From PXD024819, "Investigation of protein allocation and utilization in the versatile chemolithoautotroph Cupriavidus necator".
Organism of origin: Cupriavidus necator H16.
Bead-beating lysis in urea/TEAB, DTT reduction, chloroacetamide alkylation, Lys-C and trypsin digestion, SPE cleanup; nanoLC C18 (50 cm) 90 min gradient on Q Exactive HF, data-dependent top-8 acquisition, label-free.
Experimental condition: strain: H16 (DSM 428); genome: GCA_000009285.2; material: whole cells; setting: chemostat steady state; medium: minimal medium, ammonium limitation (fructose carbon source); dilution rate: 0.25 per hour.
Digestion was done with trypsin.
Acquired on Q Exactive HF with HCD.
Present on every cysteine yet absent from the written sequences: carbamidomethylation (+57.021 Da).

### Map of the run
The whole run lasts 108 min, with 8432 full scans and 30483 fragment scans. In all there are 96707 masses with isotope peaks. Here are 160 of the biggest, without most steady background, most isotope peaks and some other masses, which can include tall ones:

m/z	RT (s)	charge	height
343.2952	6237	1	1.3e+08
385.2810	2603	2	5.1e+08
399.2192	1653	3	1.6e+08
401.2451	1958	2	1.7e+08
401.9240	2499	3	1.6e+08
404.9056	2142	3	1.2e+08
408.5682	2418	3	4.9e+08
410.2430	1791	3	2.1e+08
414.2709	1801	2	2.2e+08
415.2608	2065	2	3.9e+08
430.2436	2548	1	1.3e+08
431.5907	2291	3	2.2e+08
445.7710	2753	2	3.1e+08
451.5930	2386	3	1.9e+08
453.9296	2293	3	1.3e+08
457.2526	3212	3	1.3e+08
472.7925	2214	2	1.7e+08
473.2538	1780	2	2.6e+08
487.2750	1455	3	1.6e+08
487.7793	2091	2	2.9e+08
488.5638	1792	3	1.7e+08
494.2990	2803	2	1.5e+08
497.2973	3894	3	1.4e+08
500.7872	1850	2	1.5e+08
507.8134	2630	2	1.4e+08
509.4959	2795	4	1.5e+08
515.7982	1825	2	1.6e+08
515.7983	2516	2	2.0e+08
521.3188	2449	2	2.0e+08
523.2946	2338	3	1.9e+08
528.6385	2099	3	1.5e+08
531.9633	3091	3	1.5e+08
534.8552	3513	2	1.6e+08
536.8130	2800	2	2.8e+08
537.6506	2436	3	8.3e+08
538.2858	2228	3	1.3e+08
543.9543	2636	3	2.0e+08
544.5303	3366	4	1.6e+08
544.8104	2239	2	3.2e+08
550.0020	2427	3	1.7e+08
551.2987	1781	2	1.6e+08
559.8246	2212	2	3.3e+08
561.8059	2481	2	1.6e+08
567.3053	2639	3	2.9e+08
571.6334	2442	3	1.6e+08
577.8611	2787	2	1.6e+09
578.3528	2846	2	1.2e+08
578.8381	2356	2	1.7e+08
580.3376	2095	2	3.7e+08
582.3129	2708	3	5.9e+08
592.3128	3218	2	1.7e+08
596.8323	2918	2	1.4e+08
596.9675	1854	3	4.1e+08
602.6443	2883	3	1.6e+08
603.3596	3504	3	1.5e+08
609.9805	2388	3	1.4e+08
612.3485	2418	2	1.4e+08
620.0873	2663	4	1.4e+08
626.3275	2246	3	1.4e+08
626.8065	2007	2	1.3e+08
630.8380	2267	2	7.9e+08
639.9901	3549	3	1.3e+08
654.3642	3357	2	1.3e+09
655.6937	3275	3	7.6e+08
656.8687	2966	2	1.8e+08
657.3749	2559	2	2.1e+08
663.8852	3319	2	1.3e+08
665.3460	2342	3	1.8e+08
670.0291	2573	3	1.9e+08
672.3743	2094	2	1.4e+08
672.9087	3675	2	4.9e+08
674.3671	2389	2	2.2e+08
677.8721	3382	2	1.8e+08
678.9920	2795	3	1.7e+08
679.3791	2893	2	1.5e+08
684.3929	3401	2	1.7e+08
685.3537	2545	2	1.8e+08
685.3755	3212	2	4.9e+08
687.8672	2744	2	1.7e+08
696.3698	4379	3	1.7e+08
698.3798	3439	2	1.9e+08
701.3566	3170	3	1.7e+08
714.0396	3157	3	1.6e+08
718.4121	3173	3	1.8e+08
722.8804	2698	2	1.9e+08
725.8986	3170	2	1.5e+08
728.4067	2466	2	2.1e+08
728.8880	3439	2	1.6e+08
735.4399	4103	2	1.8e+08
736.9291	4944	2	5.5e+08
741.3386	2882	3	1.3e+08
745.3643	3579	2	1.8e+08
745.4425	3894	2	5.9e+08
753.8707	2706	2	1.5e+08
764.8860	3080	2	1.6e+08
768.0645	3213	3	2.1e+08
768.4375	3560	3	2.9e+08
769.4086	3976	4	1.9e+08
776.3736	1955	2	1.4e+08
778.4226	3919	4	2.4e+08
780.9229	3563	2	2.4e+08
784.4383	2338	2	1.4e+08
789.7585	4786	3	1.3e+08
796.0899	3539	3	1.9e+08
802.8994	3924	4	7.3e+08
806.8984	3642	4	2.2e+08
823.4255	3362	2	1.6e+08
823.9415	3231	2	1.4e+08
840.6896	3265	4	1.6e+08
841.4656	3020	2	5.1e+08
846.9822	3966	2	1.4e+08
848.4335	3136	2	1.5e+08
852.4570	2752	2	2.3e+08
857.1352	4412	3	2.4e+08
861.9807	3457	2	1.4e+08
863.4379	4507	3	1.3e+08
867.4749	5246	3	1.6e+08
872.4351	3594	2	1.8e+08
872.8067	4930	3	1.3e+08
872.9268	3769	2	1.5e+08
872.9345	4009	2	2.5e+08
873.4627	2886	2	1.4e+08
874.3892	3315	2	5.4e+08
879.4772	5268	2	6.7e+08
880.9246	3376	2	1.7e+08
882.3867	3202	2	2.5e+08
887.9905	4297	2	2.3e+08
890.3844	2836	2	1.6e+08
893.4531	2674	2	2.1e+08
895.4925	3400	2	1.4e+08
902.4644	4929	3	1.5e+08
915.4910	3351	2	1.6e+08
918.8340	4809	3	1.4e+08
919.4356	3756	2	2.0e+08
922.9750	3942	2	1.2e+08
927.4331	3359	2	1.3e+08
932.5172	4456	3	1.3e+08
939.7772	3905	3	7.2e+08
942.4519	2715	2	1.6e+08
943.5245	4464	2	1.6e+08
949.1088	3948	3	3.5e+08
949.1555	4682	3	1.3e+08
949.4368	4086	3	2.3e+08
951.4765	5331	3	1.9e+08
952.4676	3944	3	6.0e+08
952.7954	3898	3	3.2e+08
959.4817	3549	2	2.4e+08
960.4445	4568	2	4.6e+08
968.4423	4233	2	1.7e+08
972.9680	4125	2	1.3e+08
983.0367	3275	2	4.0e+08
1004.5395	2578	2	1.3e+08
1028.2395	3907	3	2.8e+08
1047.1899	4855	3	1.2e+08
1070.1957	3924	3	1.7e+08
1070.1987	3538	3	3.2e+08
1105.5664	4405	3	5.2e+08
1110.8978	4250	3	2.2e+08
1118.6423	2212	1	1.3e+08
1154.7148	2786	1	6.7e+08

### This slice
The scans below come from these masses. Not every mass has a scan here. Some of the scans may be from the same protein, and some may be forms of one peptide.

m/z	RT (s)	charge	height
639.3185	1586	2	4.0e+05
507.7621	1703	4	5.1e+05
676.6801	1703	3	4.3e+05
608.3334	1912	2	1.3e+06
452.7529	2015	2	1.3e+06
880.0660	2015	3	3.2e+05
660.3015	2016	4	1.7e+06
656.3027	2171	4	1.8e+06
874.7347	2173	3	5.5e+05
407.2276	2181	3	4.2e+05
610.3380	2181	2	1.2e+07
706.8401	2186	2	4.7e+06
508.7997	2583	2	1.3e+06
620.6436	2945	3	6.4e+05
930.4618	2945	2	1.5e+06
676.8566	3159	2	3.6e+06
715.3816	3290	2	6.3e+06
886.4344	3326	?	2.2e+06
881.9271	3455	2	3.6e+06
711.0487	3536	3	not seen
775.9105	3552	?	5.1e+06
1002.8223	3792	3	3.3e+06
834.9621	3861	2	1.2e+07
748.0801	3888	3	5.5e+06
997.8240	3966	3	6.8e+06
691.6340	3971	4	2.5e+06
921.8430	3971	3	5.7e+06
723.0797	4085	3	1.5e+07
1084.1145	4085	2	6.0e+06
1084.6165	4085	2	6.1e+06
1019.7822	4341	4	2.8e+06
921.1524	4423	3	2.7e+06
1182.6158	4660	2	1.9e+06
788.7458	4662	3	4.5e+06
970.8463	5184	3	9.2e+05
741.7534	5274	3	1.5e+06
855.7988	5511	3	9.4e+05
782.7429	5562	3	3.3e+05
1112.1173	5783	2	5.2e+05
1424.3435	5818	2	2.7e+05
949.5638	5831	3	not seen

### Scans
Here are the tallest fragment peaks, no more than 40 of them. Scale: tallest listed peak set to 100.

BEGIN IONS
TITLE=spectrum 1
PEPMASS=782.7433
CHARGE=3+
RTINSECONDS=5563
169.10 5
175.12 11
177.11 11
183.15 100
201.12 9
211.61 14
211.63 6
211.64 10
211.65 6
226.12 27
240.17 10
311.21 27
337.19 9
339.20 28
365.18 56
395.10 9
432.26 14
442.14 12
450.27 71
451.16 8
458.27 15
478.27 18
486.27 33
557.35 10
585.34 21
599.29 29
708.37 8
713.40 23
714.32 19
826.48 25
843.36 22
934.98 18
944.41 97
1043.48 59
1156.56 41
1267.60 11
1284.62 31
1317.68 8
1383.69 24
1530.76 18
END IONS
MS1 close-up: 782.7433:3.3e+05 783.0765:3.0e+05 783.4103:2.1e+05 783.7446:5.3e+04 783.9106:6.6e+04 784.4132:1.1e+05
Proposed sequence: LN[Ammonia-loss]GPIPAGLFVQLVTEDNYFR (moderate)
From: Uncharacterized protein (E6A55_25575, A0AAE5ZMD8), if the peptide is right
Fragment ions: 169.10 (internal PA), 175.12 (y1), 201.12 (internal VT), 226.12 (internal PAG), 337.19 (a4), 339.20 (internal IPAG), 365.18 (b4), 450.27 (a5), 478.27 (b5), 486.27 (internal PAGLF), 585.34 (internal PAGLFV), 599.29 (y4), 714.32 (y5), 843.36 (y6), 934.98 (y16++), 944.41 (y7), 1043.48 (y8), 1156.56 (y9), 1267.60 (y10-NH3), 1284.62 (y10), 1383.69 (y11), 1530.76 (y12)

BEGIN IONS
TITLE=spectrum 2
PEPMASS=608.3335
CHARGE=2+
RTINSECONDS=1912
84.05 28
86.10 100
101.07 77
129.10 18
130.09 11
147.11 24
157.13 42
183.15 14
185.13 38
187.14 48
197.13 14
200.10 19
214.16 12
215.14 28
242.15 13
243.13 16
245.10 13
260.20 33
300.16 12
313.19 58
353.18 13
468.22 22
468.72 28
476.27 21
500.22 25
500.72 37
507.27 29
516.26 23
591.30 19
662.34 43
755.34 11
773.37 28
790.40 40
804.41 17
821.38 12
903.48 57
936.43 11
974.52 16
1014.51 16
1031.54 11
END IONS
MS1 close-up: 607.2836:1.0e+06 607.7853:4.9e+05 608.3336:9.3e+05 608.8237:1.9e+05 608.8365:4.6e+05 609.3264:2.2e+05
Proposed sequence: LAQLQADTDLK (very high)
From: Glycosyltransferase family 2 protein (E6A55_04565, A0AAE6DFB6)
Fragment ions: 84.05 (imm(Q-NH3)), 86.10 (imm(L/I)), 101.07 (imm(Q)), 129.10 (y1-H2O), 130.09 (y1-NH3), 147.11 (y1), 157.13 (a2), 185.13 (b2), 200.10 (internal AQ), 214.16 (internal QL-CO), 242.15 (internal QL), 260.20 (y2), 313.19 (b3), 476.27 (y4), 507.27 (y9-H2O++), 591.30 (y5), 662.34 (y6), 773.37 (y7-NH3), 790.40 (y7), 903.48 (y8), 1014.51 (y9-NH3), 1031.54 (y9)

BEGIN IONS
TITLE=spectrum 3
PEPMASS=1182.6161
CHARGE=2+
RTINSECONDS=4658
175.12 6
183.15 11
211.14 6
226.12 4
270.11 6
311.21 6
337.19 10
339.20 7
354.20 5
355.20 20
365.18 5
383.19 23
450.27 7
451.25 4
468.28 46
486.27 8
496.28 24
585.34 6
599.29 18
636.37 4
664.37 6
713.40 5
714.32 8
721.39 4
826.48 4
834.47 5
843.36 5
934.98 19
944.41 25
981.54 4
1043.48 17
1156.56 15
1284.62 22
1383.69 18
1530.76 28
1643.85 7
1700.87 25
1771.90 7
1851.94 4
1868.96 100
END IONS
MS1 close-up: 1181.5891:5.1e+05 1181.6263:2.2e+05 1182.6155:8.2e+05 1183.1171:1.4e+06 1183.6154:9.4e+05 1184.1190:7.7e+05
Proposed sequence: LN[Deamidated]GPIPAGLFVQLVTEDNYFR (high)
From: Uncharacterized protein (E6A55_25575, A0AAE5ZMD8)
Fragment ions: 175.12 (y1), 183.15 (internal PI-CO), 211.14 (internal PI), 226.12 (internal PAG), 270.11 (internal N[Deamidated]GP), 339.20 (internal IPAG), 355.20 (a4), 365.18 (b4-H2O), 383.19 (b4), 468.28 (a5), 486.27 (internal PAGLF), 496.28 (b5), 585.34 (internal PAGLFV), 599.29 (y4), 636.37 (a7), 664.37 (b7), 714.32 (y5), 721.39 (b8), 834.47 (b9), 843.36 (y6), 934.98 (y16++), 944.41 (y7), 981.54 (b10), 1043.48 (y8), 1156.56 (y9), 1284.62 (y10), 1383.69 (y11), 1530.76 (y12), 1643.85 (y13), 1700.87 (y14), 1771.90 (y15), 1851.94 (y16-NH3), 1868.96 (y16)

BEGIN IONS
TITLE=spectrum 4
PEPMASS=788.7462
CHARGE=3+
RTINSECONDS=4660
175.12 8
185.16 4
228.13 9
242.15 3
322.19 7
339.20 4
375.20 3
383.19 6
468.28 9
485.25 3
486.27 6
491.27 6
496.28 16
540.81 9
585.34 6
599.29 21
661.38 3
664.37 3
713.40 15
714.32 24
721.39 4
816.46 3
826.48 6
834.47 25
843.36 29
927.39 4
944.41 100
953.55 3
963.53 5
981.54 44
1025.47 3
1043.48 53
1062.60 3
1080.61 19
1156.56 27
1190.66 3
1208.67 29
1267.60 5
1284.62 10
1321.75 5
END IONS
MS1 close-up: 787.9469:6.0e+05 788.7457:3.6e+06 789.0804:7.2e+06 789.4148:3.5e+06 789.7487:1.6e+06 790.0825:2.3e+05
Same neutral mass as scan 3, at another charge and at about the same time. Recurring here: that scan's y1, y4, y5, y6, y7, y8, y9 and y10.
Proposed sequence: LN[Deamidated]GPIPAGLFVQLVTEDNYFR (low)
From: Uncharacterized protein (E6A55_25575, A0AAE5ZMD8), if the peptide is right
Fragment ions: 175.12 (y1), 228.13 (internal VQ), 242.15 (internal QL), 322.19 (y2), 339.20 (internal IPAG), 375.20 (internal FVQ), 383.19 (b4), 468.28 (a5), 485.25 (y3), 486.27 (internal PAGLF), 496.28 (b5), 585.34 (internal PAGLFV), 599.29 (y4), 664.37 (b7), 714.32 (y5), 721.39 (b8), 816.46 (b9-H2O), 834.47 (b9), 843.36 (y6), 927.39 (y7-NH3), 944.41 (y7), 953.55 (a10), 963.53 (b10-H2O), 981.54 (b10), 1025.47 (y8-H2O), 1043.48 (y8), 1062.60 (b11-H2O), 1080.61 (b11), 1156.56 (y9), 1190.66 (b12-H2O), 1208.67 (b12), 1267.60 (y10-NH3), 1284.62 (y10), 1321.75 (b13)

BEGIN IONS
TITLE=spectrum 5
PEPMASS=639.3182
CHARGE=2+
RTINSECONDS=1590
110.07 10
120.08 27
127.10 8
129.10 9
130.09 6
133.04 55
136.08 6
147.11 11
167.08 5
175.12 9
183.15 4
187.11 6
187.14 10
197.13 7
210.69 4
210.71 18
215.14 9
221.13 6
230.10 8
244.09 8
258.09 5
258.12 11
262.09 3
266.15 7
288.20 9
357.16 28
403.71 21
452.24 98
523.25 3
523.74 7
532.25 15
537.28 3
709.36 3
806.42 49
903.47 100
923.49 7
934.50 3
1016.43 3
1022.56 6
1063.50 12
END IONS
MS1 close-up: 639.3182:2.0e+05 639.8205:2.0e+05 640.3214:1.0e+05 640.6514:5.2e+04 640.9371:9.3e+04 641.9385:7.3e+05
Proposed sequence: LTCPPATAYGAR (very high)
From: Peptidyl-prolyl cis-trans isomerase (H16_B2178, Q0JZ64)
Fragment ions: 133.04 (imm(C(cam))), 136.08 (imm(Y)), 175.12 (y1), 187.14 (a2), 197.13 (b2-H2O), 215.14 (b2), 230.10 (internal CP-CO), 258.09 (internal CP), 262.09 (internal TC), 266.15 (internal PPA), 357.16 (b3-H2O), 403.71 (y8++), 452.24 (y9++), 523.25 (y10-H2O++), 523.74 (y10-NH3++), 532.25 (y10++), 537.28 (y5), 709.36 (y7), 806.42 (y8), 903.47 (y9), 1063.50 (y10)

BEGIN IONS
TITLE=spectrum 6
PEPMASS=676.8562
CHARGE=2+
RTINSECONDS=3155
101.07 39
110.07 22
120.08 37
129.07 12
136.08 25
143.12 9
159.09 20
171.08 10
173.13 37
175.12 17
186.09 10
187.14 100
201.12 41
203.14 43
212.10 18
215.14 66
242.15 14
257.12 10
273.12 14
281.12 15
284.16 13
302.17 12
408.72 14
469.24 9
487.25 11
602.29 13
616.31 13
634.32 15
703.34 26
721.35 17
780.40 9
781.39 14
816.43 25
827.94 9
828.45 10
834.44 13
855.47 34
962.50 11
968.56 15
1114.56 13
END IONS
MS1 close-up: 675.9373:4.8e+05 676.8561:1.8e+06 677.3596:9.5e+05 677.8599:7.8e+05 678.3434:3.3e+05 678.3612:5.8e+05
Proposed sequence: TLSGQFSIQTSIA (very high)
From: OsmC family peroxiredoxin (H16_B0150, Q0K4W8)
Fragment ions: 101.07 (imm(Q)), 120.08 (imm(F)), 173.13 (internal LS-CO), 186.09 (internal GQ), 187.14 (a2), 201.12 (internal LS), 203.14 (y2), 215.14 (b2), 242.15 (internal IQ), 273.12 (internal SGQ), 284.16 (b3-H2O), 302.17 (b3), 469.24 (b5-H2O), 487.25 (b5), 616.31 (b6-H2O), 634.32 (b6), 703.34 (b7-H2O), 721.35 (b7), 816.43 (b8-H2O), 834.44 (b8), 962.50 (b9)

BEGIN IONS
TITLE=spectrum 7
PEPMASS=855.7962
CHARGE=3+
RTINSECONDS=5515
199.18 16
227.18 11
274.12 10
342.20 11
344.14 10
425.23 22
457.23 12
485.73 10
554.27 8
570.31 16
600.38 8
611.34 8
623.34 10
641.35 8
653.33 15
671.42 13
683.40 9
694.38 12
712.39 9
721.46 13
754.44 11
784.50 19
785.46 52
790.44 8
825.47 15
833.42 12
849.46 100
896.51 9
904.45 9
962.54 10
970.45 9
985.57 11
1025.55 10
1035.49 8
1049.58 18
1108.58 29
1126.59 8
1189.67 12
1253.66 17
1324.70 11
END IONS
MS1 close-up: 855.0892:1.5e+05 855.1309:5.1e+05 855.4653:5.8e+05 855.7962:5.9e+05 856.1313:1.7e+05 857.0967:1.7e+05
Proposed sequence: AGPSIADIAAGMYAYTNILAALLQR isolated at M+1 (low)
From: a variant or close relative of CoA transferase (H16_B2114, Q0JZC8), if the peptide is right
Fragment ions: 600.38 (y5), 671.42 (y6), 784.50 (y7), 849.46 (y15++), 1025.55 (y19-H2O++)

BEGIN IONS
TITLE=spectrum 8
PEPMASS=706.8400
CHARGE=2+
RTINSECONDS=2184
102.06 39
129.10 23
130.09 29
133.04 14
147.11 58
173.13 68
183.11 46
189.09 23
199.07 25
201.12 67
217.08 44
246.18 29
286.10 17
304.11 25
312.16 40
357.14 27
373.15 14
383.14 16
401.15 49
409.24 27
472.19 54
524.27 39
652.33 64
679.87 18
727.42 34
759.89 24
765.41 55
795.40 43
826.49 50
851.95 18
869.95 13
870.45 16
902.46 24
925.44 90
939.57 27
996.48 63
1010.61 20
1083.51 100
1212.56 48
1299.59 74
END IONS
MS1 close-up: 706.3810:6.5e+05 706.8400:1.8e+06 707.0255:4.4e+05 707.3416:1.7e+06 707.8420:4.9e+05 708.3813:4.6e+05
Proposed sequence: ISESACIQDYVK (very high)
From: Glutathione S-transferase (H16_A1648, Q0KB41)
Fragment ions: 102.06 (imm(E)), 129.10 (y1-H2O), 130.09 (y1-NH3), 133.04 (imm(C(cam))), 147.11 (y1), 173.13 (a2), 183.11 (b2-H2O), 189.09 (internal SE-CO), 199.07 (internal SE-H2O), 201.12 (b2), 217.08 (internal SE), 246.18 (y2), 286.10 (internal SES-H2O), 304.11 (internal SES), 312.16 (b3-H2O), 409.24 (y3), 524.27 (y4), 652.33 (y5), 765.41 (y6), 925.44 (y7), 996.48 (y8), 1083.51 (y9), 1212.56 (y10), 1299.59 (y11)

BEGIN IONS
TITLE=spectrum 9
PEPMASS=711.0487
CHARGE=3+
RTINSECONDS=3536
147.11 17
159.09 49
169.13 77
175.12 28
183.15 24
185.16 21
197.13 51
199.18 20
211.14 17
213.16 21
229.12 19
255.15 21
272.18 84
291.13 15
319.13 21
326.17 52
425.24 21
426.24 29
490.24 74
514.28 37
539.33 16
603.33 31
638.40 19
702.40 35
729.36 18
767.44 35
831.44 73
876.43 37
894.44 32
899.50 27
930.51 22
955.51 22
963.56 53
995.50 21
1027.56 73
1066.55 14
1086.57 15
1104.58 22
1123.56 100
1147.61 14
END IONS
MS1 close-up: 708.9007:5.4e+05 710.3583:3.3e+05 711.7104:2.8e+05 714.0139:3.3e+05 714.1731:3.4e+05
Proposed sequence: LVQTM[Oxidation]GTFPLPVEVIPM[Oxidation]AR (very high)
From: Ribose-5-phosphate isomerase A (rpiA, Q0K980)
Fragment ions: 169.13 (internal PV-CO), 175.12 (y1), 183.15 (internal PL-CO), 185.16 (a2), 197.13 (internal PV), 211.14 (internal PL), 213.16 (b2), 229.12 (internal VE), 326.17 (internal PVE), 425.24 (b4-NH3), 426.24 (y4-CH4SO), 490.24 (y4), 514.28 (y9++), 539.33 (y5-CH4SO), 603.33 (y5), 638.40 (y6-CH4SO), 702.40 (y6), 729.36 (b7-H2O), 767.44 (y7-CH4SO), 831.44 (y7), 876.43 (b8-H2O), 894.44 (b8), 930.51 (y8), 963.56 (y9-CH4SO), 1027.56 (y9), 1086.57 (b10-H2O), 1104.58 (b10)

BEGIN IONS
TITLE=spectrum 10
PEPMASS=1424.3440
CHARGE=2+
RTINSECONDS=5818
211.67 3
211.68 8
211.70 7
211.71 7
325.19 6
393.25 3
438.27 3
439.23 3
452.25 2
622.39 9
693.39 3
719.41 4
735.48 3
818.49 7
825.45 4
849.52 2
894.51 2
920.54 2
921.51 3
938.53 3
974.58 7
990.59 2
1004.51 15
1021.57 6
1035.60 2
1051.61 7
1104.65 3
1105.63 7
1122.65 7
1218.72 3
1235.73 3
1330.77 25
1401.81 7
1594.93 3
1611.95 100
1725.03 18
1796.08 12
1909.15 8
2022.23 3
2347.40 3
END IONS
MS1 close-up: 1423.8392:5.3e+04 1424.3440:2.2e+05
Proposed sequence: ATTLNPNLLLAIPLAPLVGSAIAGLFGTK isolated at M+1 (high)
From: NADH dehydrogenase chain L (nuoL, Q0KCR9)
Fragment ions: 325.19 (internal LNP), 438.27 (internal PNLL), 439.23 (internal LNPN), 452.25 (y4), 622.39 (internal PNLLLA), 693.39 (y7), 825.45 (b8), 921.51 (b9-NH3), 938.53 (b9), 1021.57 (y11), 1051.61 (b10), 1104.65 (b11-H2O), 1105.63 (b11-NH3), 1122.65 (b11), 1218.72 (b12-NH3), 1235.73 (b12), 1330.77 (y14), 1401.81 (y15), 1594.93 (y17-NH3), 1611.95 (y17), 1725.03 (y18), 1796.08 (y19), 1909.15 (y20), 2022.23 (y21)

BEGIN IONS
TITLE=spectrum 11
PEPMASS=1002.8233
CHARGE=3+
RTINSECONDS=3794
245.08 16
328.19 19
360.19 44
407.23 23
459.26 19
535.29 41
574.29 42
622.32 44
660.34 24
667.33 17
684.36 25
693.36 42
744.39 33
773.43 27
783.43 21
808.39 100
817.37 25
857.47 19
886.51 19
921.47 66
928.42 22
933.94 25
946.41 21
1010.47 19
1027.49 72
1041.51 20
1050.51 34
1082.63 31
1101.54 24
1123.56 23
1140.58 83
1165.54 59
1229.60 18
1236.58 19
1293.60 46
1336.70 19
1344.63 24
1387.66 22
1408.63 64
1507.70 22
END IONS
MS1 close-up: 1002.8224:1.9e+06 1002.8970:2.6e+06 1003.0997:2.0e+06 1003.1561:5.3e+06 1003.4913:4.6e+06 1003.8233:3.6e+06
Proposed sequence: VLDLNEVDEIPVYVDGADEIDASGAM[Oxidation]IK (very high)
From: Ribose-5-phosphate isomerase A (rpiA, Q0K980)
Fragment ions: 245.08 (internal DE), 328.19 (b3), 360.19 (internal PVY), 407.23 (y3), 459.26 (internal PVYV), 535.29 (y5), 574.29 (internal PVYVD), 622.32 (y6), 667.33 (b6-NH3), 684.36 (b6), 693.36 (y7), 744.39 (y8-CH4SO), 783.43 (b7), 808.39 (y8), 857.47 (y9-CH4SO), 921.47 (y9), 933.94 (y18++), 1010.47 (b9-NH3), 1027.49 (b9), 1050.51 (y10), 1101.54 (y11-CH4SO), 1123.56 (b10-NH3), 1140.58 (b10), 1165.54 (y11), 1229.60 (y13-CH4SO), 1236.58 (y12), 1293.60 (y13), 1336.70 (b12), 1344.63 (y14-CH4SO), 1408.63 (y14), 1507.70 (y15)

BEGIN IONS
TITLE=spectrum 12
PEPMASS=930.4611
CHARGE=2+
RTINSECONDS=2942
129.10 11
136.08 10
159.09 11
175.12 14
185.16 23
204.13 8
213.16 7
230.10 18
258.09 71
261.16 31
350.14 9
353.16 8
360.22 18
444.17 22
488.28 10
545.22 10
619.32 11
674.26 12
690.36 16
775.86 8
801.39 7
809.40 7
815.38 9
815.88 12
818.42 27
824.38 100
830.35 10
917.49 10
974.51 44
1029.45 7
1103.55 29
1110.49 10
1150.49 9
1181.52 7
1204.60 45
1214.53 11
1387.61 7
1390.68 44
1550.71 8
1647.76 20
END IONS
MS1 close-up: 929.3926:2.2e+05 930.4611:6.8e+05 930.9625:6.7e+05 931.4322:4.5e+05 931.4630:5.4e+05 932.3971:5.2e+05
Proposed sequence: VIPCWTEGVQAMQVGGK (very high)
From: Peptidyl-prolyl cis-trans isomerase (H16_B2178, Q0JZ64)
Fragment ions: 129.10 (y1-H2O), 159.09 (imm(W)), 185.16 (a2), 204.13 (y2), 213.16 (b2), 230.10 (internal PC-CO), 258.09 (internal PC), 261.16 (y3), 360.22 (y4), 444.17 (internal PCW), 488.28 (y5), 545.22 (internal PCWT), 619.32 (y6), 674.26 (internal PCWTE), 690.36 (y7), 775.86 (y14++), 801.39 (y8-NH3), 815.38 (y15-H2O++), 815.88 (y15-NH3++), 818.42 (y8), 824.38 (y15++), 917.49 (y9), 974.51 (y10), 1103.55 (y11), 1204.60 (y12), 1390.68 (y13), 1550.71 (y14), 1647.76 (y15)

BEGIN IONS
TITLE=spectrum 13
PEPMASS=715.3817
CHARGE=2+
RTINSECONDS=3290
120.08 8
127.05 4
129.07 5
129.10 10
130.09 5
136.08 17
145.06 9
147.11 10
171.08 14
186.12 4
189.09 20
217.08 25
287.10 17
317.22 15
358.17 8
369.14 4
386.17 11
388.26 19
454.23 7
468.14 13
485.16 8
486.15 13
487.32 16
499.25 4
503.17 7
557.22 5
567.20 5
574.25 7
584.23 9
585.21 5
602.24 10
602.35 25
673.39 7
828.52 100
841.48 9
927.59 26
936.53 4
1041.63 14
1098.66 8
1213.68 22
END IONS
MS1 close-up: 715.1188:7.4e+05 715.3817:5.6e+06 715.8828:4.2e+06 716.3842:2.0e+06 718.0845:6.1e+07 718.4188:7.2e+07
Proposed sequence: TDN[Deamidated]GNVILDVAGLK (very high)
From: Ribose-5-phosphate isomerase A (rpiA, Q0K980)
Fragment ions: 129.07 (internal AG), 129.10 (y1-H2O), 130.09 (y1-NH3), 147.11 (y1), 189.09 (a2), 217.08 (b2), 287.10 (internal N[Deamidated]GN), 317.22 (y3), 386.17 (internal N[Deamidated]GNV), 388.26 (y4), 485.16 (b5-H2O), 486.15 (b5-NH3), 487.32 (y5), 503.17 (b5), 574.25 (a6), 584.23 (b6-H2O), 585.21 (b6-NH3), 602.24 (b6), 602.35 (y6), 828.52 (y8), 927.59 (y9), 1041.63 (y10), 1098.66 (y11), 1213.68 (y12)

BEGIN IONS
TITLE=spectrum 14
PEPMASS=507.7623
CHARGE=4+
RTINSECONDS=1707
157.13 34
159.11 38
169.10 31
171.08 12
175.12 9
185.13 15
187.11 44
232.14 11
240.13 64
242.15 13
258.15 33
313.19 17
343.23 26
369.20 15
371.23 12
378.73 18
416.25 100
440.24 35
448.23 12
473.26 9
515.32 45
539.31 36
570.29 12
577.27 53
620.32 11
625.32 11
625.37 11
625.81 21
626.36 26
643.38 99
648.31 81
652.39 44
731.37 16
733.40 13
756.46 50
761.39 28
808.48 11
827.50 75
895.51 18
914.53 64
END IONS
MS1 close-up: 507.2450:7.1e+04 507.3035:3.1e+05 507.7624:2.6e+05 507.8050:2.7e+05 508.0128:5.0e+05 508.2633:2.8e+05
Proposed sequence: RYQEALQDESGVIVAHGR (very high)
From: Uncharacterized protein (E6A55_25575, A0AAE5ZMD8)
Fragment ions: 175.12 (y1), 232.14 (y2), 313.19 (internal ALQ), 369.20 (y3), 440.24 (y4), 448.23 (b3), 539.31 (y5), 570.29 (y11++), 577.27 (b4), 620.32 (a5), 625.32 (y12-H2O++), 625.81 (y12-NH3++), 648.31 (b5), 652.39 (y6), 733.40 (a6), 761.39 (b6), 808.48 (y8), 895.51 (y9)
Looks chimeric with: VSAIQVPATK [z=2] - 187.11 (b2), 258.15 (b3), 371.23 (b4), 416.25 (y4), 515.32 (y5), 643.38 (y6), 756.46 (y7), 827.50 (y8), 914.53 (y9)

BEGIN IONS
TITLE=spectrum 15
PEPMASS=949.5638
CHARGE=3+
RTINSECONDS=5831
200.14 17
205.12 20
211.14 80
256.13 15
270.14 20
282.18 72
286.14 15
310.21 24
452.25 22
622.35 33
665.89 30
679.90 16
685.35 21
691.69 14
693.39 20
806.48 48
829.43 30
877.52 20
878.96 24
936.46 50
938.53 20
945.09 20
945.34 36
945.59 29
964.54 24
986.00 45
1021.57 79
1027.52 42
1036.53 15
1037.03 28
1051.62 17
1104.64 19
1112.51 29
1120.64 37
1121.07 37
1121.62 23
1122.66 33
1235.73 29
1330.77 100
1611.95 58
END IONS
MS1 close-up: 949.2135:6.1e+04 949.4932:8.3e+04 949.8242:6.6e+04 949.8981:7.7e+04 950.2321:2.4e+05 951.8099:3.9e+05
Proposed sequence: ATTLNPNLLLAIPLAPLVGSAIAGLFGTK (high)
From: NADH dehydrogenase chain L (nuoL, Q0KCR9)
Fragment ions: 211.14 (internal IP), 256.13 (b3-H2O), 282.18 (internal AIP), 310.21 (internal PLV), 452.25 (y4), 622.35 (y6), 665.89 (y14++), 693.39 (y7), 806.48 (y8), 877.52 (y9), 938.53 (b9), 964.54 (y10), 1021.57 (y11), 1051.62 (b10), 1104.64 (b11-H2O), 1120.64 (y12), 1122.66 (b11), 1235.73 (b12), 1330.77 (y14), 1611.95 (y17)

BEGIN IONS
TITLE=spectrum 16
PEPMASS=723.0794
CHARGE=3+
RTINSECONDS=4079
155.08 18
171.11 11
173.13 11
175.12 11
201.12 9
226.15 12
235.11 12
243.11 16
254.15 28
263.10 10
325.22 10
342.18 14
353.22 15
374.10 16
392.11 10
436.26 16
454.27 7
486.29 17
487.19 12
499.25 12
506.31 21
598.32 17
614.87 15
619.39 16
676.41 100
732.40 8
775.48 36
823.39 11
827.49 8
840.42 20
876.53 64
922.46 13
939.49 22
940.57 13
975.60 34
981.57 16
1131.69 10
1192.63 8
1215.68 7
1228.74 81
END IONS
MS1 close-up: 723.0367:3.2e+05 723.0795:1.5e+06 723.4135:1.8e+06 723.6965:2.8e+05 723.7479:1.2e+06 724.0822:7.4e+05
Proposed sequence: GLEQAVNQVPGVVTVGLFALR (very high)
From: Ribose-5-phosphate isomerase A (rpiA, Q0K980)
Fragment ions: 155.08 (internal PG), 171.11 (b2), 173.13 (internal VT-CO), 175.12 (y1), 201.12 (internal VT), 243.11 (internal NQ), 254.15 (internal VPG), 342.18 (internal VNQ), 353.22 (internal VPGV), 454.27 (internal PGVVT), 499.25 (b5), 506.31 (y4), 598.32 (b6), 614.87 (y12++), 619.39 (y5), 676.41 (y6), 775.48 (y7), 823.39 (b8-NH3), 840.42 (b8), 876.53 (y8), 922.46 (b9-NH3), 939.49 (b9), 975.60 (y9), 1131.69 (y11), 1192.63 (b12), 1228.74 (y12)

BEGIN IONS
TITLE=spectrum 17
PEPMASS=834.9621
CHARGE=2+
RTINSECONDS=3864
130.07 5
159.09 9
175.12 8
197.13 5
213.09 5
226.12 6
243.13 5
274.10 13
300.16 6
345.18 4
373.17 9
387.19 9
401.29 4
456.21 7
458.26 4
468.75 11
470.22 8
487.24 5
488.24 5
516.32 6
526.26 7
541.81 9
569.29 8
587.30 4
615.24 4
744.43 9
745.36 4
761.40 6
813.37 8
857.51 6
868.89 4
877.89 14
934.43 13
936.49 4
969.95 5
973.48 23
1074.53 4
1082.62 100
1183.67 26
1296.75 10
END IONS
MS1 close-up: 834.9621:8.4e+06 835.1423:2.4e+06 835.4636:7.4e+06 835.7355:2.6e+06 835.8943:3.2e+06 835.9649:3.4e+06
Proposed sequence: VSGELTPQILDDLLR (very high)
From: OsmC family peroxiredoxin (H16_B0150, Q0K4W8)
Fragment ions: 175.12 (y1), 226.12 (b3-H2O), 243.13 (internal EL), 274.10 (internal SGE), 300.16 (internal GEL), 345.18 (a4), 373.17 (b4), 387.19 (internal SGEL), 401.29 (y3), 516.32 (y4), 541.81 (y9++), 569.29 (b6-H2O), 587.30 (b6), 744.43 (y6), 857.51 (y7), 1082.62 (y9), 1183.67 (y10), 1296.75 (y11)

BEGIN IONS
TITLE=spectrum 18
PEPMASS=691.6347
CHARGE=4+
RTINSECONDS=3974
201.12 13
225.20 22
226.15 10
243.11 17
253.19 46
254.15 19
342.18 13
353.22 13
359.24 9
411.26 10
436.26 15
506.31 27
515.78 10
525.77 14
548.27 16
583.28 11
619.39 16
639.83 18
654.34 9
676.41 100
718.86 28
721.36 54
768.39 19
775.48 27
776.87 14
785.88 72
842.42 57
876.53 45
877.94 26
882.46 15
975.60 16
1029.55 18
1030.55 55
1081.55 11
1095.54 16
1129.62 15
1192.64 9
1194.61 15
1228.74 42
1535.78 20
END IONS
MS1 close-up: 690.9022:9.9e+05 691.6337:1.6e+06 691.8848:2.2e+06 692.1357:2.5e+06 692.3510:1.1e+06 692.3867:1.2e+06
Against scan 16, the neutral mass is about 596.29 Da heavier. The peaks in common include that scan's y4, y5, y6, y7, y8, y9 and y12. Shifted by that mass: scan 16's b5 to 1095.54 (b10 here), b6 to 1194.61 (b11 here), b9 to 1535.78 (b14 here).
Proposed sequence: IDDPRGLEQAVNQVPGVVTVGLFALR (high)
From: Ribose-5-phosphate isomerase A (rpiA, Q0K980)
Fragment ions: 201.12 (a2), 243.11 (internal NQ), 254.15 (internal VPG), 342.18 (internal VNQ), 353.22 (internal VPGV), 359.24 (y3), 506.31 (y4), 548.27 (b10++), 619.39 (y5), 676.41 (y6), 718.86 (b13++), 768.39 (b14++), 775.48 (y7), 876.53 (y8), 975.60 (y9), 1095.54 (b10), 1129.62 (b22++), 1194.61 (b11), 1228.74 (y12), 1535.78 (b14)

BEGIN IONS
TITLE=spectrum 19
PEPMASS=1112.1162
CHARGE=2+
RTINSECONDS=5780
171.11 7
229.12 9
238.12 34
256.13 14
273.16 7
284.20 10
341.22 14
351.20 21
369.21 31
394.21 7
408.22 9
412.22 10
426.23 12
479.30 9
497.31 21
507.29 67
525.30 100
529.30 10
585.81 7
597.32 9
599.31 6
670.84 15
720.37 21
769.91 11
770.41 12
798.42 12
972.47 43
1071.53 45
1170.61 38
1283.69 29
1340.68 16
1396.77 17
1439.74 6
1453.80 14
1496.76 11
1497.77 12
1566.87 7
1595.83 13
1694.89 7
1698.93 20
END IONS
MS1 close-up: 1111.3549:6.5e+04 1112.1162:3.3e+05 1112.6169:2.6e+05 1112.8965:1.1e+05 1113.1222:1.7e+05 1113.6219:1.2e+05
Proposed sequence: GVPGTIPPN[Deamidated]ATLTFEVVLLGIGG (low)
From: Peptidyl-prolyl cis-trans isomerase (H16_B2178, Q0JZ64), if the peptide is right
Fragment ions: 238.12 (internal PGT-H2O), 256.13 (internal PGT), 284.20 (internal LLG), 341.22 (internal LGIG), 369.21 (internal PGTI), 394.21 (b5-H2O), 412.22 (b5), 497.31 (a6), 507.29 (b6-H2O), 525.30 (b6), 1496.76 (b15), 1497.77 (b15 M+1), 1595.83 (b16), 1694.89 (b17), 1698.93 (y17)

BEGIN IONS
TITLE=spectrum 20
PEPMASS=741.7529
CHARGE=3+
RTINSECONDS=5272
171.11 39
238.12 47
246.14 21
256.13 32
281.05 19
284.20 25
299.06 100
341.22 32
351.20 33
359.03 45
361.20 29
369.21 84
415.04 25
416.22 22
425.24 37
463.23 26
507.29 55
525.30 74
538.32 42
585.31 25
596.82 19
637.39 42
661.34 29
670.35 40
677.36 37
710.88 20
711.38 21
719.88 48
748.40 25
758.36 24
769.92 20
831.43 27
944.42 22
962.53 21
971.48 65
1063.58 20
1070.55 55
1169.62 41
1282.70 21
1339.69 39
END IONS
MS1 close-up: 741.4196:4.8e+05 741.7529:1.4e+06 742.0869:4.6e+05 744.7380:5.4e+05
Proposed sequence: GVPGTIPPNATLTFEVVLLGIGG isolated at M+1 (low)
From: Peptidyl-prolyl cis-trans isomerase (H16_B2178, Q0JZ64), if the peptide is right
Fragment ions: 246.14 (y3), 507.29 (b6-H2O), 525.30 (b6)

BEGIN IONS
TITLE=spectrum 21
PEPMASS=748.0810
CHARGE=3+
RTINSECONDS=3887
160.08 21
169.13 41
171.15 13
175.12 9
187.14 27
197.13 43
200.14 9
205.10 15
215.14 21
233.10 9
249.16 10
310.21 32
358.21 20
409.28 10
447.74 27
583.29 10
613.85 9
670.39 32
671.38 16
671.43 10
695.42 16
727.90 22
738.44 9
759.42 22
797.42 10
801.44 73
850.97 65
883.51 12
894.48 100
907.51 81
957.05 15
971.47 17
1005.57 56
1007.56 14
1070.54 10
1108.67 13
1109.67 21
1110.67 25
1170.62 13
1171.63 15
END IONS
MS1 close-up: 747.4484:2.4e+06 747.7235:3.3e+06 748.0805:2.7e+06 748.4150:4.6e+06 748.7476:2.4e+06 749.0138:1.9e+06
Proposed sequence: MTPVLVFDIETIPDVAGLRR (very high)
From: 3'-5' exonuclease (H16_A2372, Q0K954)
Fragment ions: 169.13 (internal PV-CO), 175.12 (y1), 187.14 (internal TI-CO), 197.13 (internal PV), 205.10 (a2), 215.14 (internal TI), 233.10 (b2), 310.21 (internal PVL), 409.28 (internal PVLV), 613.85 (y11++), 670.39 (y12++), 671.38 (internal PVLVFD), 671.43 (y6), 727.90 (y13++), 801.44 (y14++), 850.97 (y15++), 883.51 (y8), 907.51 (y16++), 957.05 (y17++), 1005.57 (y18++)

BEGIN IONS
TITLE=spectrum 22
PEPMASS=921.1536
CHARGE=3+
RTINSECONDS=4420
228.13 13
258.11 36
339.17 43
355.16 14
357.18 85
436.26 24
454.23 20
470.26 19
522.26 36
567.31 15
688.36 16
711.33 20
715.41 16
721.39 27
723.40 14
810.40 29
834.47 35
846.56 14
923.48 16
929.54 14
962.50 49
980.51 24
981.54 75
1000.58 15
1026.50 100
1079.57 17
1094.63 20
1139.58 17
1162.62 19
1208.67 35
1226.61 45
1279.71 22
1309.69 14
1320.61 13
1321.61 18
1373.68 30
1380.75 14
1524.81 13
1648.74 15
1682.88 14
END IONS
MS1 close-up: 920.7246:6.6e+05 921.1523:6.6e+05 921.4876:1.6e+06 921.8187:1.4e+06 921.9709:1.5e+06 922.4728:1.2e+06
Proposed sequence: QEVPEGAVLGVGTGSTANLFIDAVAAFK (very high)
From: Ribose-5-phosphate isomerase A (rpiA, Q0K980)
Fragment ions: 228.13 (internal NL), 258.11 (b2), 339.17 (b3-H2O), 355.16 (internal PEGA), 357.18 (b3), 436.26 (y4), 454.23 (b4), 567.31 (internal PEGAVL), 711.33 (b7), 721.39 (y7), 810.40 (b8), 834.47 (y8), 923.48 (b9), 962.50 (b10-H2O), 980.51 (b10), 981.54 (y9), 1079.57 (b11), 1094.63 (y10), 1208.67 (y11), 1279.71 (y12), 1380.75 (y13), 1524.81 (y15), 1682.88 (y17)
Looks chimeric with: ELNLFSLPFLM[Oxidation]PDYK [z=2] - 470.26 (b4), 522.26 (y4), 1026.50 (y8), 1139.58 (y9), 1226.61 (y10), 1373.68 (y11)

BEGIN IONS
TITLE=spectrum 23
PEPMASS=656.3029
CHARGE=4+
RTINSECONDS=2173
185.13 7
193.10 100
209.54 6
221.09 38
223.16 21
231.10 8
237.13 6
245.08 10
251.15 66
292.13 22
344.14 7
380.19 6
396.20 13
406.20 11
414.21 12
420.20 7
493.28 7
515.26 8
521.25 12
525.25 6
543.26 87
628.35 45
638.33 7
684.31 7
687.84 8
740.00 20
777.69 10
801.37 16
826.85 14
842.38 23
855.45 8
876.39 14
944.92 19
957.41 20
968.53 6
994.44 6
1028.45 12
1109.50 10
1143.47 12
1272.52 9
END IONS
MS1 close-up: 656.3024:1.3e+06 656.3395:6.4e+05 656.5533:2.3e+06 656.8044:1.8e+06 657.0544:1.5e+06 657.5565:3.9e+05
Proposed sequence: GYAITEVHVSVGHEDAN[Deamidated]GTYTMNR (very high)
From: OsmC family peroxiredoxin (H16_B0150, Q0K4W8)
Fragment ions: 185.13 (internal AI), 193.10 (a2), 221.09 (b2), 231.10 (internal TE), 237.13 (internal VH), 245.08 (internal ED), 292.13 (b3), 420.20 (y3), 521.25 (y4), 684.31 (y5), 740.00 (y20+++), 777.69 (y21+++), 801.37 (y22+++), 826.85 (y15++), 842.38 (y7), 876.39 (y16++), 944.92 (y17++), 957.41 (y8), 994.44 (y18++), 1028.45 (y9), 1109.50 (y20++), 1143.47 (y10), 1272.52 (y11)

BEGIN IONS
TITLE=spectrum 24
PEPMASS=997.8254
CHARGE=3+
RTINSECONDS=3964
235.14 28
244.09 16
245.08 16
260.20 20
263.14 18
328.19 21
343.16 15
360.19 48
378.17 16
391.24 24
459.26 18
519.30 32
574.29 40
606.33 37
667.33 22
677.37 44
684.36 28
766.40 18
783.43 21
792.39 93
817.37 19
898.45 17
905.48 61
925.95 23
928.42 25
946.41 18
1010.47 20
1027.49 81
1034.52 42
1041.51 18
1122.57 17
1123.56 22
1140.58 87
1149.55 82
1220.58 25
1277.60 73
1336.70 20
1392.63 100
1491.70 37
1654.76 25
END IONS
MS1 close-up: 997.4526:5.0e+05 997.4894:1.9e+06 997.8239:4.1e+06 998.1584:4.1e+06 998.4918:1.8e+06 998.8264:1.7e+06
Proposed sequence: VLDLNEVDEIPVYVDGADEIDASGAMIK isolated at M+1 (very high)
From: Ribose-5-phosphate isomerase A (rpiA, Q0K980)
Fragment ions: 235.14 (internal VY-CO), 244.09 (internal NE), 245.08 (internal DE), 260.20 (y2), 263.14 (internal VY), 328.19 (b3), 343.16 (internal DLN), 360.19 (internal PVY), 378.17 (internal YVD), 391.24 (y3), 459.26 (internal PVYV), 519.30 (y5), 574.29 (internal PVYVD), 606.33 (y6), 667.33 (b6-NH3), 677.37 (y7), 684.36 (b6), 766.40 (b7-NH3), 783.43 (b7), 792.39 (y8), 898.45 (b8), 905.48 (y9), 925.95 (y18++), 1010.47 (b9-NH3), 1027.49 (b9), 1034.52 (y10), 1122.57 (b10-H2O), 1123.56 (b10-NH3), 1140.58 (b10), 1149.55 (y11), 1220.58 (y12), 1277.60 (y13), 1336.70 (b12), 1392.63 (y14), 1491.70 (y15), 1654.76 (y16)

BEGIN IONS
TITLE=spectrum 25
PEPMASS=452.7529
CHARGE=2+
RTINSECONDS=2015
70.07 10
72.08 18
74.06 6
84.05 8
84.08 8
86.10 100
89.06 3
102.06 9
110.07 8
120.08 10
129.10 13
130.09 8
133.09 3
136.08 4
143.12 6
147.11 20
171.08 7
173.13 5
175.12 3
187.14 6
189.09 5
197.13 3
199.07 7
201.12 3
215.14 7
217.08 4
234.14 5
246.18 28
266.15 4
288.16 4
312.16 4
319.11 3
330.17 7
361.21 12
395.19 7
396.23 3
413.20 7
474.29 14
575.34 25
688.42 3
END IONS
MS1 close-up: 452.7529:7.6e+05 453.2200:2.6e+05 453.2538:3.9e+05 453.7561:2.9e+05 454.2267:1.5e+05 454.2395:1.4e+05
Proposed sequence: ESLTLDVK (very high)
From: CoA transferase (H16_B2114, Q0JZC8)
Fragment ions: 72.08 (imm(V)), 74.06 (imm(T)), 84.05 (imm(E-H2O)), 84.08 (imm(K-NH3)), 86.10 (imm(L/I)), 102.06 (a1), 129.10 (y1-H2O), 130.09 (y1-NH3), 147.11 (y1), 173.13 (internal SL-CO), 187.14 (internal LT-CO), 189.09 (a2), 197.13 (internal LT-H2O), 199.07 (b2-H2O), 201.12 (internal SL), 215.14 (internal LT), 217.08 (b2), 246.18 (y2), 312.16 (b3-H2O), 330.17 (b3), 361.21 (y3), 413.20 (b4-H2O), 474.29 (y4), 575.34 (y5), 688.42 (y6)

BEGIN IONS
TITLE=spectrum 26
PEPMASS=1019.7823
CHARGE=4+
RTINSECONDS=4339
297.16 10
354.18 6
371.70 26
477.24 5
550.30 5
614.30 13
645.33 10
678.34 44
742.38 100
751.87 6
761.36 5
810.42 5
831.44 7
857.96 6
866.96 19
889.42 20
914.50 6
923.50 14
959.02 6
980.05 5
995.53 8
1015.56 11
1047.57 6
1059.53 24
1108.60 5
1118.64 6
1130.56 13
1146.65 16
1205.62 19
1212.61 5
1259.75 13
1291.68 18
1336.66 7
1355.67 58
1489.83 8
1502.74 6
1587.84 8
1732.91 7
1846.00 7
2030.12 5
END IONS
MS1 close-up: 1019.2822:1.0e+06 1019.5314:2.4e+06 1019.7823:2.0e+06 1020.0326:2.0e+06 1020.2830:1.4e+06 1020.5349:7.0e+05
Proposed sequence: IPTLVLHDGTVLTEN[Deamidated]GAIIAWLGDAFPQAGLM[Oxidation]PPAGSSAR isolated at M+2 (high)
From: Glutathione S-transferase (H16_A1648, Q0KB41)
Fragment ions: 297.16 (internal PQA), 354.18 (internal PQAG), 371.70 (y8++), 477.24 (y5), 614.30 (internal PQAGLM[Oxidation]), 645.33 (y7), 678.34 (y14++), 742.38 (y8), 751.87 (y15++), 831.44 (b16++), 857.96 (b17-H2O++), 866.96 (b17++), 889.42 (y9), 914.50 (b18-H2O++), 923.50 (b18++), 980.05 (b19++), 995.53 (y11-CH4SO), 1015.56 (b20++), 1059.53 (y11), 1108.60 (b21++), 1130.56 (y12), 1146.65 (b11), 1259.75 (b12), 1291.68 (y14-CH4SO), 1355.67 (y14), 1489.83 (b14), 1502.74 (y15), 1587.84 (b15-NH3), 1732.91 (b17), 1846.00 (b18), 2030.12 (b20)

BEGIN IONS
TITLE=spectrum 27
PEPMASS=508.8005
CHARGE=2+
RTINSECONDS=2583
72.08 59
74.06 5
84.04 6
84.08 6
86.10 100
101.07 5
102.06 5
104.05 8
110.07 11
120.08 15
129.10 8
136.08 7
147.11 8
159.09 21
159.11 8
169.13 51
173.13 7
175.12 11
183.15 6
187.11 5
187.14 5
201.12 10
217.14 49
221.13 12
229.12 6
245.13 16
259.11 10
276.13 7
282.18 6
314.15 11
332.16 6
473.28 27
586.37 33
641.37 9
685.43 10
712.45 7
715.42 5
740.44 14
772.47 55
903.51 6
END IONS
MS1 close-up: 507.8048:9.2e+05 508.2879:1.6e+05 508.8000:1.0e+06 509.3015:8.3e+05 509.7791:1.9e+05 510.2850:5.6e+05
Proposed sequence: LMSVIGQLR (very high)
From: Uncharacterized protein (E6A55_25575, A0AAE5ZMD8)
Fragment ions: 72.08 (imm(V)), 84.04 (imm(Q-NH3)), 86.10 (imm(L/I)), 101.07 (imm(Q)), 104.05 (imm(M)), 159.11 (internal SV-CO), 175.12 (y1), 187.11 (internal SV), 217.14 (a2), 245.13 (b2), 314.15 (b3-H2O), 332.16 (b3), 473.28 (y4), 586.37 (y5), 685.43 (y6), 772.47 (y7), 903.51 (y8)

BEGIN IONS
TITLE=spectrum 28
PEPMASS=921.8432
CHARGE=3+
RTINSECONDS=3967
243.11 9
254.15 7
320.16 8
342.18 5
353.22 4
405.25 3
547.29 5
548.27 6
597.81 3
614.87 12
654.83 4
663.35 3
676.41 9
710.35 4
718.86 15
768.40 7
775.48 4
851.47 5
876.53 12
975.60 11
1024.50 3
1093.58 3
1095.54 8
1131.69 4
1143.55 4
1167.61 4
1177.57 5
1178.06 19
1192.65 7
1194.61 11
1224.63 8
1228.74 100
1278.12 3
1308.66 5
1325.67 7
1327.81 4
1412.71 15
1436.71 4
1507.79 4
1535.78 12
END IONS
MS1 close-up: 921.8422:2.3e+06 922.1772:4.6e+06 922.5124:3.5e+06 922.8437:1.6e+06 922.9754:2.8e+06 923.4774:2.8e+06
The same neutral mass as scan 18, in a different charge state and at about the same time. Shared peaks include that scan's b13++, b14, b14++, y6, y7, y8, y9 and y12.
Proposed sequence: IDDPRGLEQAVNQVPGVVTVGLFALR (high)
From: Ribose-5-phosphate isomerase A (rpiA, Q0K980)
Fragment ions: 243.11 (internal NQ), 254.15 (internal VPG), 342.18 (internal VNQ), 353.22 (internal VPGV), 548.27 (b10++), 597.81 (b11++), 614.87 (y12++), 654.83 (b12++), 676.41 (y6), 710.35 (b13-NH3++), 718.86 (b13++), 768.40 (b14++), 775.48 (y7), 876.53 (y8), 975.60 (y9), 1024.50 (b9), 1095.54 (b10), 1131.69 (y11), 1194.61 (b11), 1228.74 (y12), 1308.66 (b12), 1327.81 (y13), 1436.71 (b13), 1507.79 (a14), 1535.78 (b14)

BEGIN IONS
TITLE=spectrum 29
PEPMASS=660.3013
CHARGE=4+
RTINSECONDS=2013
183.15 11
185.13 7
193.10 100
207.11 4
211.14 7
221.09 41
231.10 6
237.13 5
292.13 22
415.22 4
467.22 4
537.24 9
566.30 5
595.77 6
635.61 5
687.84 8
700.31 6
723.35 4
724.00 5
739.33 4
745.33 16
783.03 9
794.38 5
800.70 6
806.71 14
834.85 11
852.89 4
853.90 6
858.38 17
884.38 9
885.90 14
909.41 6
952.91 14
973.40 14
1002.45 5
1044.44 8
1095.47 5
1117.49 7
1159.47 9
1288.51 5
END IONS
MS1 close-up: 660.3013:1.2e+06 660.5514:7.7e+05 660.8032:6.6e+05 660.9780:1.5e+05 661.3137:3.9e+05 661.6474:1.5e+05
Against scan 23, this peptide measures about 15.99 Da heavier. Shared peaks include scan 23's b2 and b3. Moved by the same mass: that scan's y4 to 537.24, y5 to 700.31, y7 to 858.38, y8 to 973.40, y9 to 1044.44.
Proposed sequence: GYAITEVHVSVGHEDAN[Deamidated]GTYTM[Oxidation]NR (very high)
From: OsmC family peroxiredoxin (H16_B0150, Q0K4W8)
Fragment ions: 185.13 (internal AI), 193.10 (a2), 221.09 (b2), 231.10 (internal TE), 237.13 (internal VH), 292.13 (b3), 415.22 (internal AITE), 467.22 (internal TEVH), 537.24 (y4), 635.61 (y17+++), 700.31 (y5), 745.33 (y20+++), 783.03 (y21+++), 794.38 (y7-CH4SO), 806.71 (y22+++), 834.85 (y15++), 858.38 (y7), 884.38 (y16++), 909.41 (y8-CH4SO), 952.91 (y17++), 973.40 (y8), 1002.45 (y18++), 1044.44 (y9), 1095.47 (y10-CH4SO), 1117.49 (y20++), 1159.47 (y10), 1288.51 (y11)

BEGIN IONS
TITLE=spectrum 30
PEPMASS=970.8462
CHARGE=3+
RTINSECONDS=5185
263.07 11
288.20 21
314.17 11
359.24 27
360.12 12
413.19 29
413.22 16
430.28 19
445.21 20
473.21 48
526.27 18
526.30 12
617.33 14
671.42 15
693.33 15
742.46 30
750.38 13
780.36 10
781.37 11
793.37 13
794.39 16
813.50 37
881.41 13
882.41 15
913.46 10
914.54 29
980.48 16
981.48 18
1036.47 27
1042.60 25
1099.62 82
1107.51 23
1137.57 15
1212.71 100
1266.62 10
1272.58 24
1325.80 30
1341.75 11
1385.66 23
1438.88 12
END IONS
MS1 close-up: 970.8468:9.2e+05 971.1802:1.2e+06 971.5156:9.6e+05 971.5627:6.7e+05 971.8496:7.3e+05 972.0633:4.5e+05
Proposed sequence: M[Oxidation]DPIPSLGASTDAILAELGQTAAQIAALR (very high)
From: CoA transferase (H16_B2114, Q0JZC8)
Fragment ions: 263.07 (b2), 288.20 (y2), 314.17 (internal LAE), 359.24 (y3), 360.12 (b3), 430.28 (y4), 445.21 (a4), 473.21 (b4), 671.42 (y6), 742.46 (y7), 813.50 (y8), 914.54 (y9), 1042.60 (y10), 1099.62 (y11), 1212.71 (y12), 1272.58 (b13), 1341.75 (y13), 1385.66 (b14)

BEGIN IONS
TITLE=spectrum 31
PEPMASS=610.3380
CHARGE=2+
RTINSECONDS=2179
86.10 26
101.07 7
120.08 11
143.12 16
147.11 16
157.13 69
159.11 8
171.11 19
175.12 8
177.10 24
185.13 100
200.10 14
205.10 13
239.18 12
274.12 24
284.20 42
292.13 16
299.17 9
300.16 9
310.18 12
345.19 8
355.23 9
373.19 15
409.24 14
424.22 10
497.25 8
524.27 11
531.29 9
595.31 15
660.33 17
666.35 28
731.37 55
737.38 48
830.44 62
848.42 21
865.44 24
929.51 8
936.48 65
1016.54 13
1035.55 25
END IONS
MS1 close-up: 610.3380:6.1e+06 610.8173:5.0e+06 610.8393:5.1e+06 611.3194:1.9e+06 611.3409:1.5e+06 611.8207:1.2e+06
Proposed sequence: ALVAQAAADYVK (very high)
From: Ribose-5-phosphate isomerase A (rpiA, Q0K980)
Fragment ions: 86.10 (imm(L/I)), 101.07 (imm(Q)), 143.12 (internal VA-CO), 147.11 (y1), 157.13 (a2), 171.11 (internal VA), 185.13 (b2), 200.10 (internal AQ), 284.20 (b3), 299.17 (internal VAQ), 355.23 (b4), 409.24 (y3), 424.22 (y8-H2O++), 524.27 (y4), 595.31 (y5), 666.35 (y6), 737.38 (y7), 848.42 (y8-NH3), 865.44 (y8), 936.48 (y9), 1035.55 (y10)
Looks chimeric with: GFSVVAEEVQR [z=2] - 175.12 (y1), 205.10 (b2), 292.13 (b3), 531.29 (y4), 660.33 (y5), 731.37 (y6), 830.44 (y7), 929.51 (y8), 1016.54 (y9)

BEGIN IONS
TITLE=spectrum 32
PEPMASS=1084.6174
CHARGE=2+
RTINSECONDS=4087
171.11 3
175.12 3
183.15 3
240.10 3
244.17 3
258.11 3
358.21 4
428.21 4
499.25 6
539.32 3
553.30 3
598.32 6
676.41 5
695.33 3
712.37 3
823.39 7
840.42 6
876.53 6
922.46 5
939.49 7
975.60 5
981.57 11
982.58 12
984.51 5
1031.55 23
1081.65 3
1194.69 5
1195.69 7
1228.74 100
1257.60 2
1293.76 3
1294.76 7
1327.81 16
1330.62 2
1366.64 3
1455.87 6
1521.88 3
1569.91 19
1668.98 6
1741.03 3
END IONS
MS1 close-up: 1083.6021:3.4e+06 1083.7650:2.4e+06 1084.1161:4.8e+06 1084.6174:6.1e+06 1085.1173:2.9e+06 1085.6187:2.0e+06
Proposed sequence: GLEQAVNQVPGVVTVGLFALR isolated at M+1 (very high)
From: Ribose-5-phosphate isomerase A (rpiA, Q0K980)
Fragment ions: 171.11 (b2), 175.12 (y1), 240.10 (internal EQ-H2O), 258.11 (internal EQ), 428.21 (b4), 499.25 (b5), 598.32 (b6), 676.41 (y6), 695.33 (b7-NH3), 712.37 (b7), 823.39 (b8-NH3), 840.42 (b8), 876.53 (y8), 922.46 (b9-NH3), 939.49 (b9), 975.60 (y9), 1228.74 (y12), 1327.81 (y13), 1455.87 (y14), 1569.91 (y15), 1668.98 (y16)

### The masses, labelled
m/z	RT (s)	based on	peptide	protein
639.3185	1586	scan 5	LTCPPATAYGAR	Peptidyl-prolyl cis-trans isomerase (Q0JZ64)
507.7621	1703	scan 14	RYQEALQDESGVIVAHGR	Uncharacterized protein (A0AAE5ZMD8)
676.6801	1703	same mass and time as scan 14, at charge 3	RYQEALQDESGVIVAHGR	Uncharacterized protein (A0AAE5ZMD8)
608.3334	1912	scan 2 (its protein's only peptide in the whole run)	LAQLQADTDLK	Glycosyltransferase family 2 protein (A0AAE6DFB6) (rests on one peptide)
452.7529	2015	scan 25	ESLTLDVK	CoA transferase (Q0JZC8)
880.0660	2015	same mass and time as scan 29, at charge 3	GYAITEVHVSVGHEDAN[Deamidated]GTYTM[Oxidation]NR	OsmC family peroxiredoxin (Q0K4W8)
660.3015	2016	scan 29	GYAITEVHVSVGHEDAN[Deamidated]GTYTM[Oxidation]NR	OsmC family peroxiredoxin (Q0K4W8)
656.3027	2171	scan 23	GYAITEVHVSVGHEDAN[Deamidated]GTYTMNR	OsmC family peroxiredoxin (Q0K4W8)
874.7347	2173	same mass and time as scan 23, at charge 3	GYAITEVHVSVGHEDAN[Deamidated]GTYTMNR	OsmC family peroxiredoxin (Q0K4W8)
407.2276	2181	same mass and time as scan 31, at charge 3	ALVAQAAADYVK	rpiA
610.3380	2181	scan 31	ALVAQAAADYVK	rpiA
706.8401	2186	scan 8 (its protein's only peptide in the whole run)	ISESACIQDYVK	Glutathione S-transferase (Q0KB41) (rests on one peptide)
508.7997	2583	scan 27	LMSVIGQLR	Uncharacterized protein (A0AAE5ZMD8)
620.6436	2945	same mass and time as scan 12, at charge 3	VIPCWTEGVQAMQVGGK	Peptidyl-prolyl cis-trans isomerase (Q0JZ64)
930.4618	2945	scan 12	VIPCWTEGVQAMQVGGK	Peptidyl-prolyl cis-trans isomerase (Q0JZ64)
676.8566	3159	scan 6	TLSGQFSIQTSIA	OsmC family peroxiredoxin (Q0K4W8)
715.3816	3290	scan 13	TDN[Deamidated]GNVILDVAGLK	rpiA
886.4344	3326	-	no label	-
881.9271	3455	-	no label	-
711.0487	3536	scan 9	LVQTM[Oxidation]GTFPLPVEVIPM[Oxidation]AR	rpiA
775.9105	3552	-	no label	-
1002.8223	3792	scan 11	VLDLNEVDEIPVYVDGADEIDASGAM[Oxidation]IK	rpiA
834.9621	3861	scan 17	VSGELTPQILDDLLR	OsmC family peroxiredoxin (Q0K4W8)
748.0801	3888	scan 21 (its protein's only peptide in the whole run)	MTPVLVFDIETIPDVAGLRR	3'-5' exonuclease (Q0K954) (rests on one peptide)
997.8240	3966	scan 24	VLDLNEVDEIPVYVDGADEIDASGAMIK isolated at M+1	rpiA
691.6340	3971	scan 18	IDDPRGLEQAVNQVPGVVTVGLFALR	rpiA
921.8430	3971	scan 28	IDDPRGLEQAVNQVPGVVTVGLFALR	rpiA
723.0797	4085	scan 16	GLEQAVNQVPGVVTVGLFALR	rpiA
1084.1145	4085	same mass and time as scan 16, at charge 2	GLEQAVNQVPGVVTVGLFALR	rpiA
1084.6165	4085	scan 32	GLEQAVNQVPGVVTVGLFALR isolated at M+1	rpiA
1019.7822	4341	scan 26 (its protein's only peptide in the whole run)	IPTLVLHDGTVLTEN[Deamidated]GAIIAWLGDAFPQAGLM[Oxidation]PPAGSSAR isolated at M+2	Glutathione S-transferase (Q0KB41) (rests on one peptide)
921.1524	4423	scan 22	QEVPEGAVLGVGTGSTANLFIDAVAAFK	rpiA
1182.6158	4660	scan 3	LN[Deamidated]GPIPAGLFVQLVTEDNYFR	Uncharacterized protein (A0AAE5ZMD8)
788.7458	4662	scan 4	LN[Deamidated]GPIPAGLFVQLVTEDNYFR (uncertain)	Uncharacterized protein (A0AAE5ZMD8), if the peptide is right
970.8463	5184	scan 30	M[Oxidation]DPIPSLGASTDAILAELGQTAAQIAALR	CoA transferase (Q0JZC8)
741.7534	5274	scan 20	GVPGTIPPNATLTFEVVLLGIGG isolated at M+1 (uncertain)	Peptidyl-prolyl cis-trans isomerase (Q0JZ64), if the peptide is right
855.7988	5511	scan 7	AGPSIADIAAGMYAYTNILAALLQR isolated at M+1 (uncertain)	a variant or close relative of CoA transferase (Q0JZC8), if the peptide is right
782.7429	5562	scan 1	LN[Ammonia-loss]GPIPAGLFVQLVTEDNYFR (uncertain)	Uncharacterized protein (A0AAE5ZMD8), if the peptide is right
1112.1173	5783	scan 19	GVPGTIPPN[Deamidated]ATLTFEVVLLGIGG (uncertain)	Peptidyl-prolyl cis-trans isomerase (Q0JZ64), if the peptide is right
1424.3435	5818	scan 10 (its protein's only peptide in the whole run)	ATTLNPNLLLAIPLAPLVGSAIAGLFGTK isolated at M+1	nuoL (rests on one peptide)
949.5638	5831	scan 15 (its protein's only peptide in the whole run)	ATTLNPNLLLAIPLAPLVGSAIAGLFGTK	nuoL (rests on one peptide)

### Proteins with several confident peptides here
- Scans 3, 14 and 27: 3 peptides of Uncharacterized protein (E6A55_25575, A0AAE5ZMD8). These scans cover residues 44-64 and 112-138 of its 141 residues. Scans 1 and 4 may belong here too.
- Scans 5 and 12: 2 peptides of Peptidyl-prolyl cis-trans isomerase (H16_B2178, Q0JZ64). These scans cover residues 91-107 and 110-121 of its 144 residues. Scans 19 and 20 may belong here too.
- Scans 6, 17, 23 and 29: 3 peptides of OsmC family peroxiredoxin (H16_B0150, Q0K4W8). These scans cover residues 66-89, 93-107 and 117-129 of its 129 residues.
- Scans 8 and 26: 2 peptides of Glutathione S-transferase (H16_A1648, Q0KB41). These scans cover residues 53-92 and 175-186 of its 201 residues.
- Scans 9, 11, 13, 16, 18, 22, 24, 28, 31 and 32: 7 peptides of Ribose-5-phosphate isomerase A (rpiA, Q0K980). These scans cover residues 8-47, 71-98, 126-144 and 171-210 of its 228 residues.
- Scans 25 and 30: 2 peptides of CoA transferase (H16_B2114, Q0JZC8). These scans cover residues 67-74 and 357-385 of its 390 residues. Scan 7 may belong here too.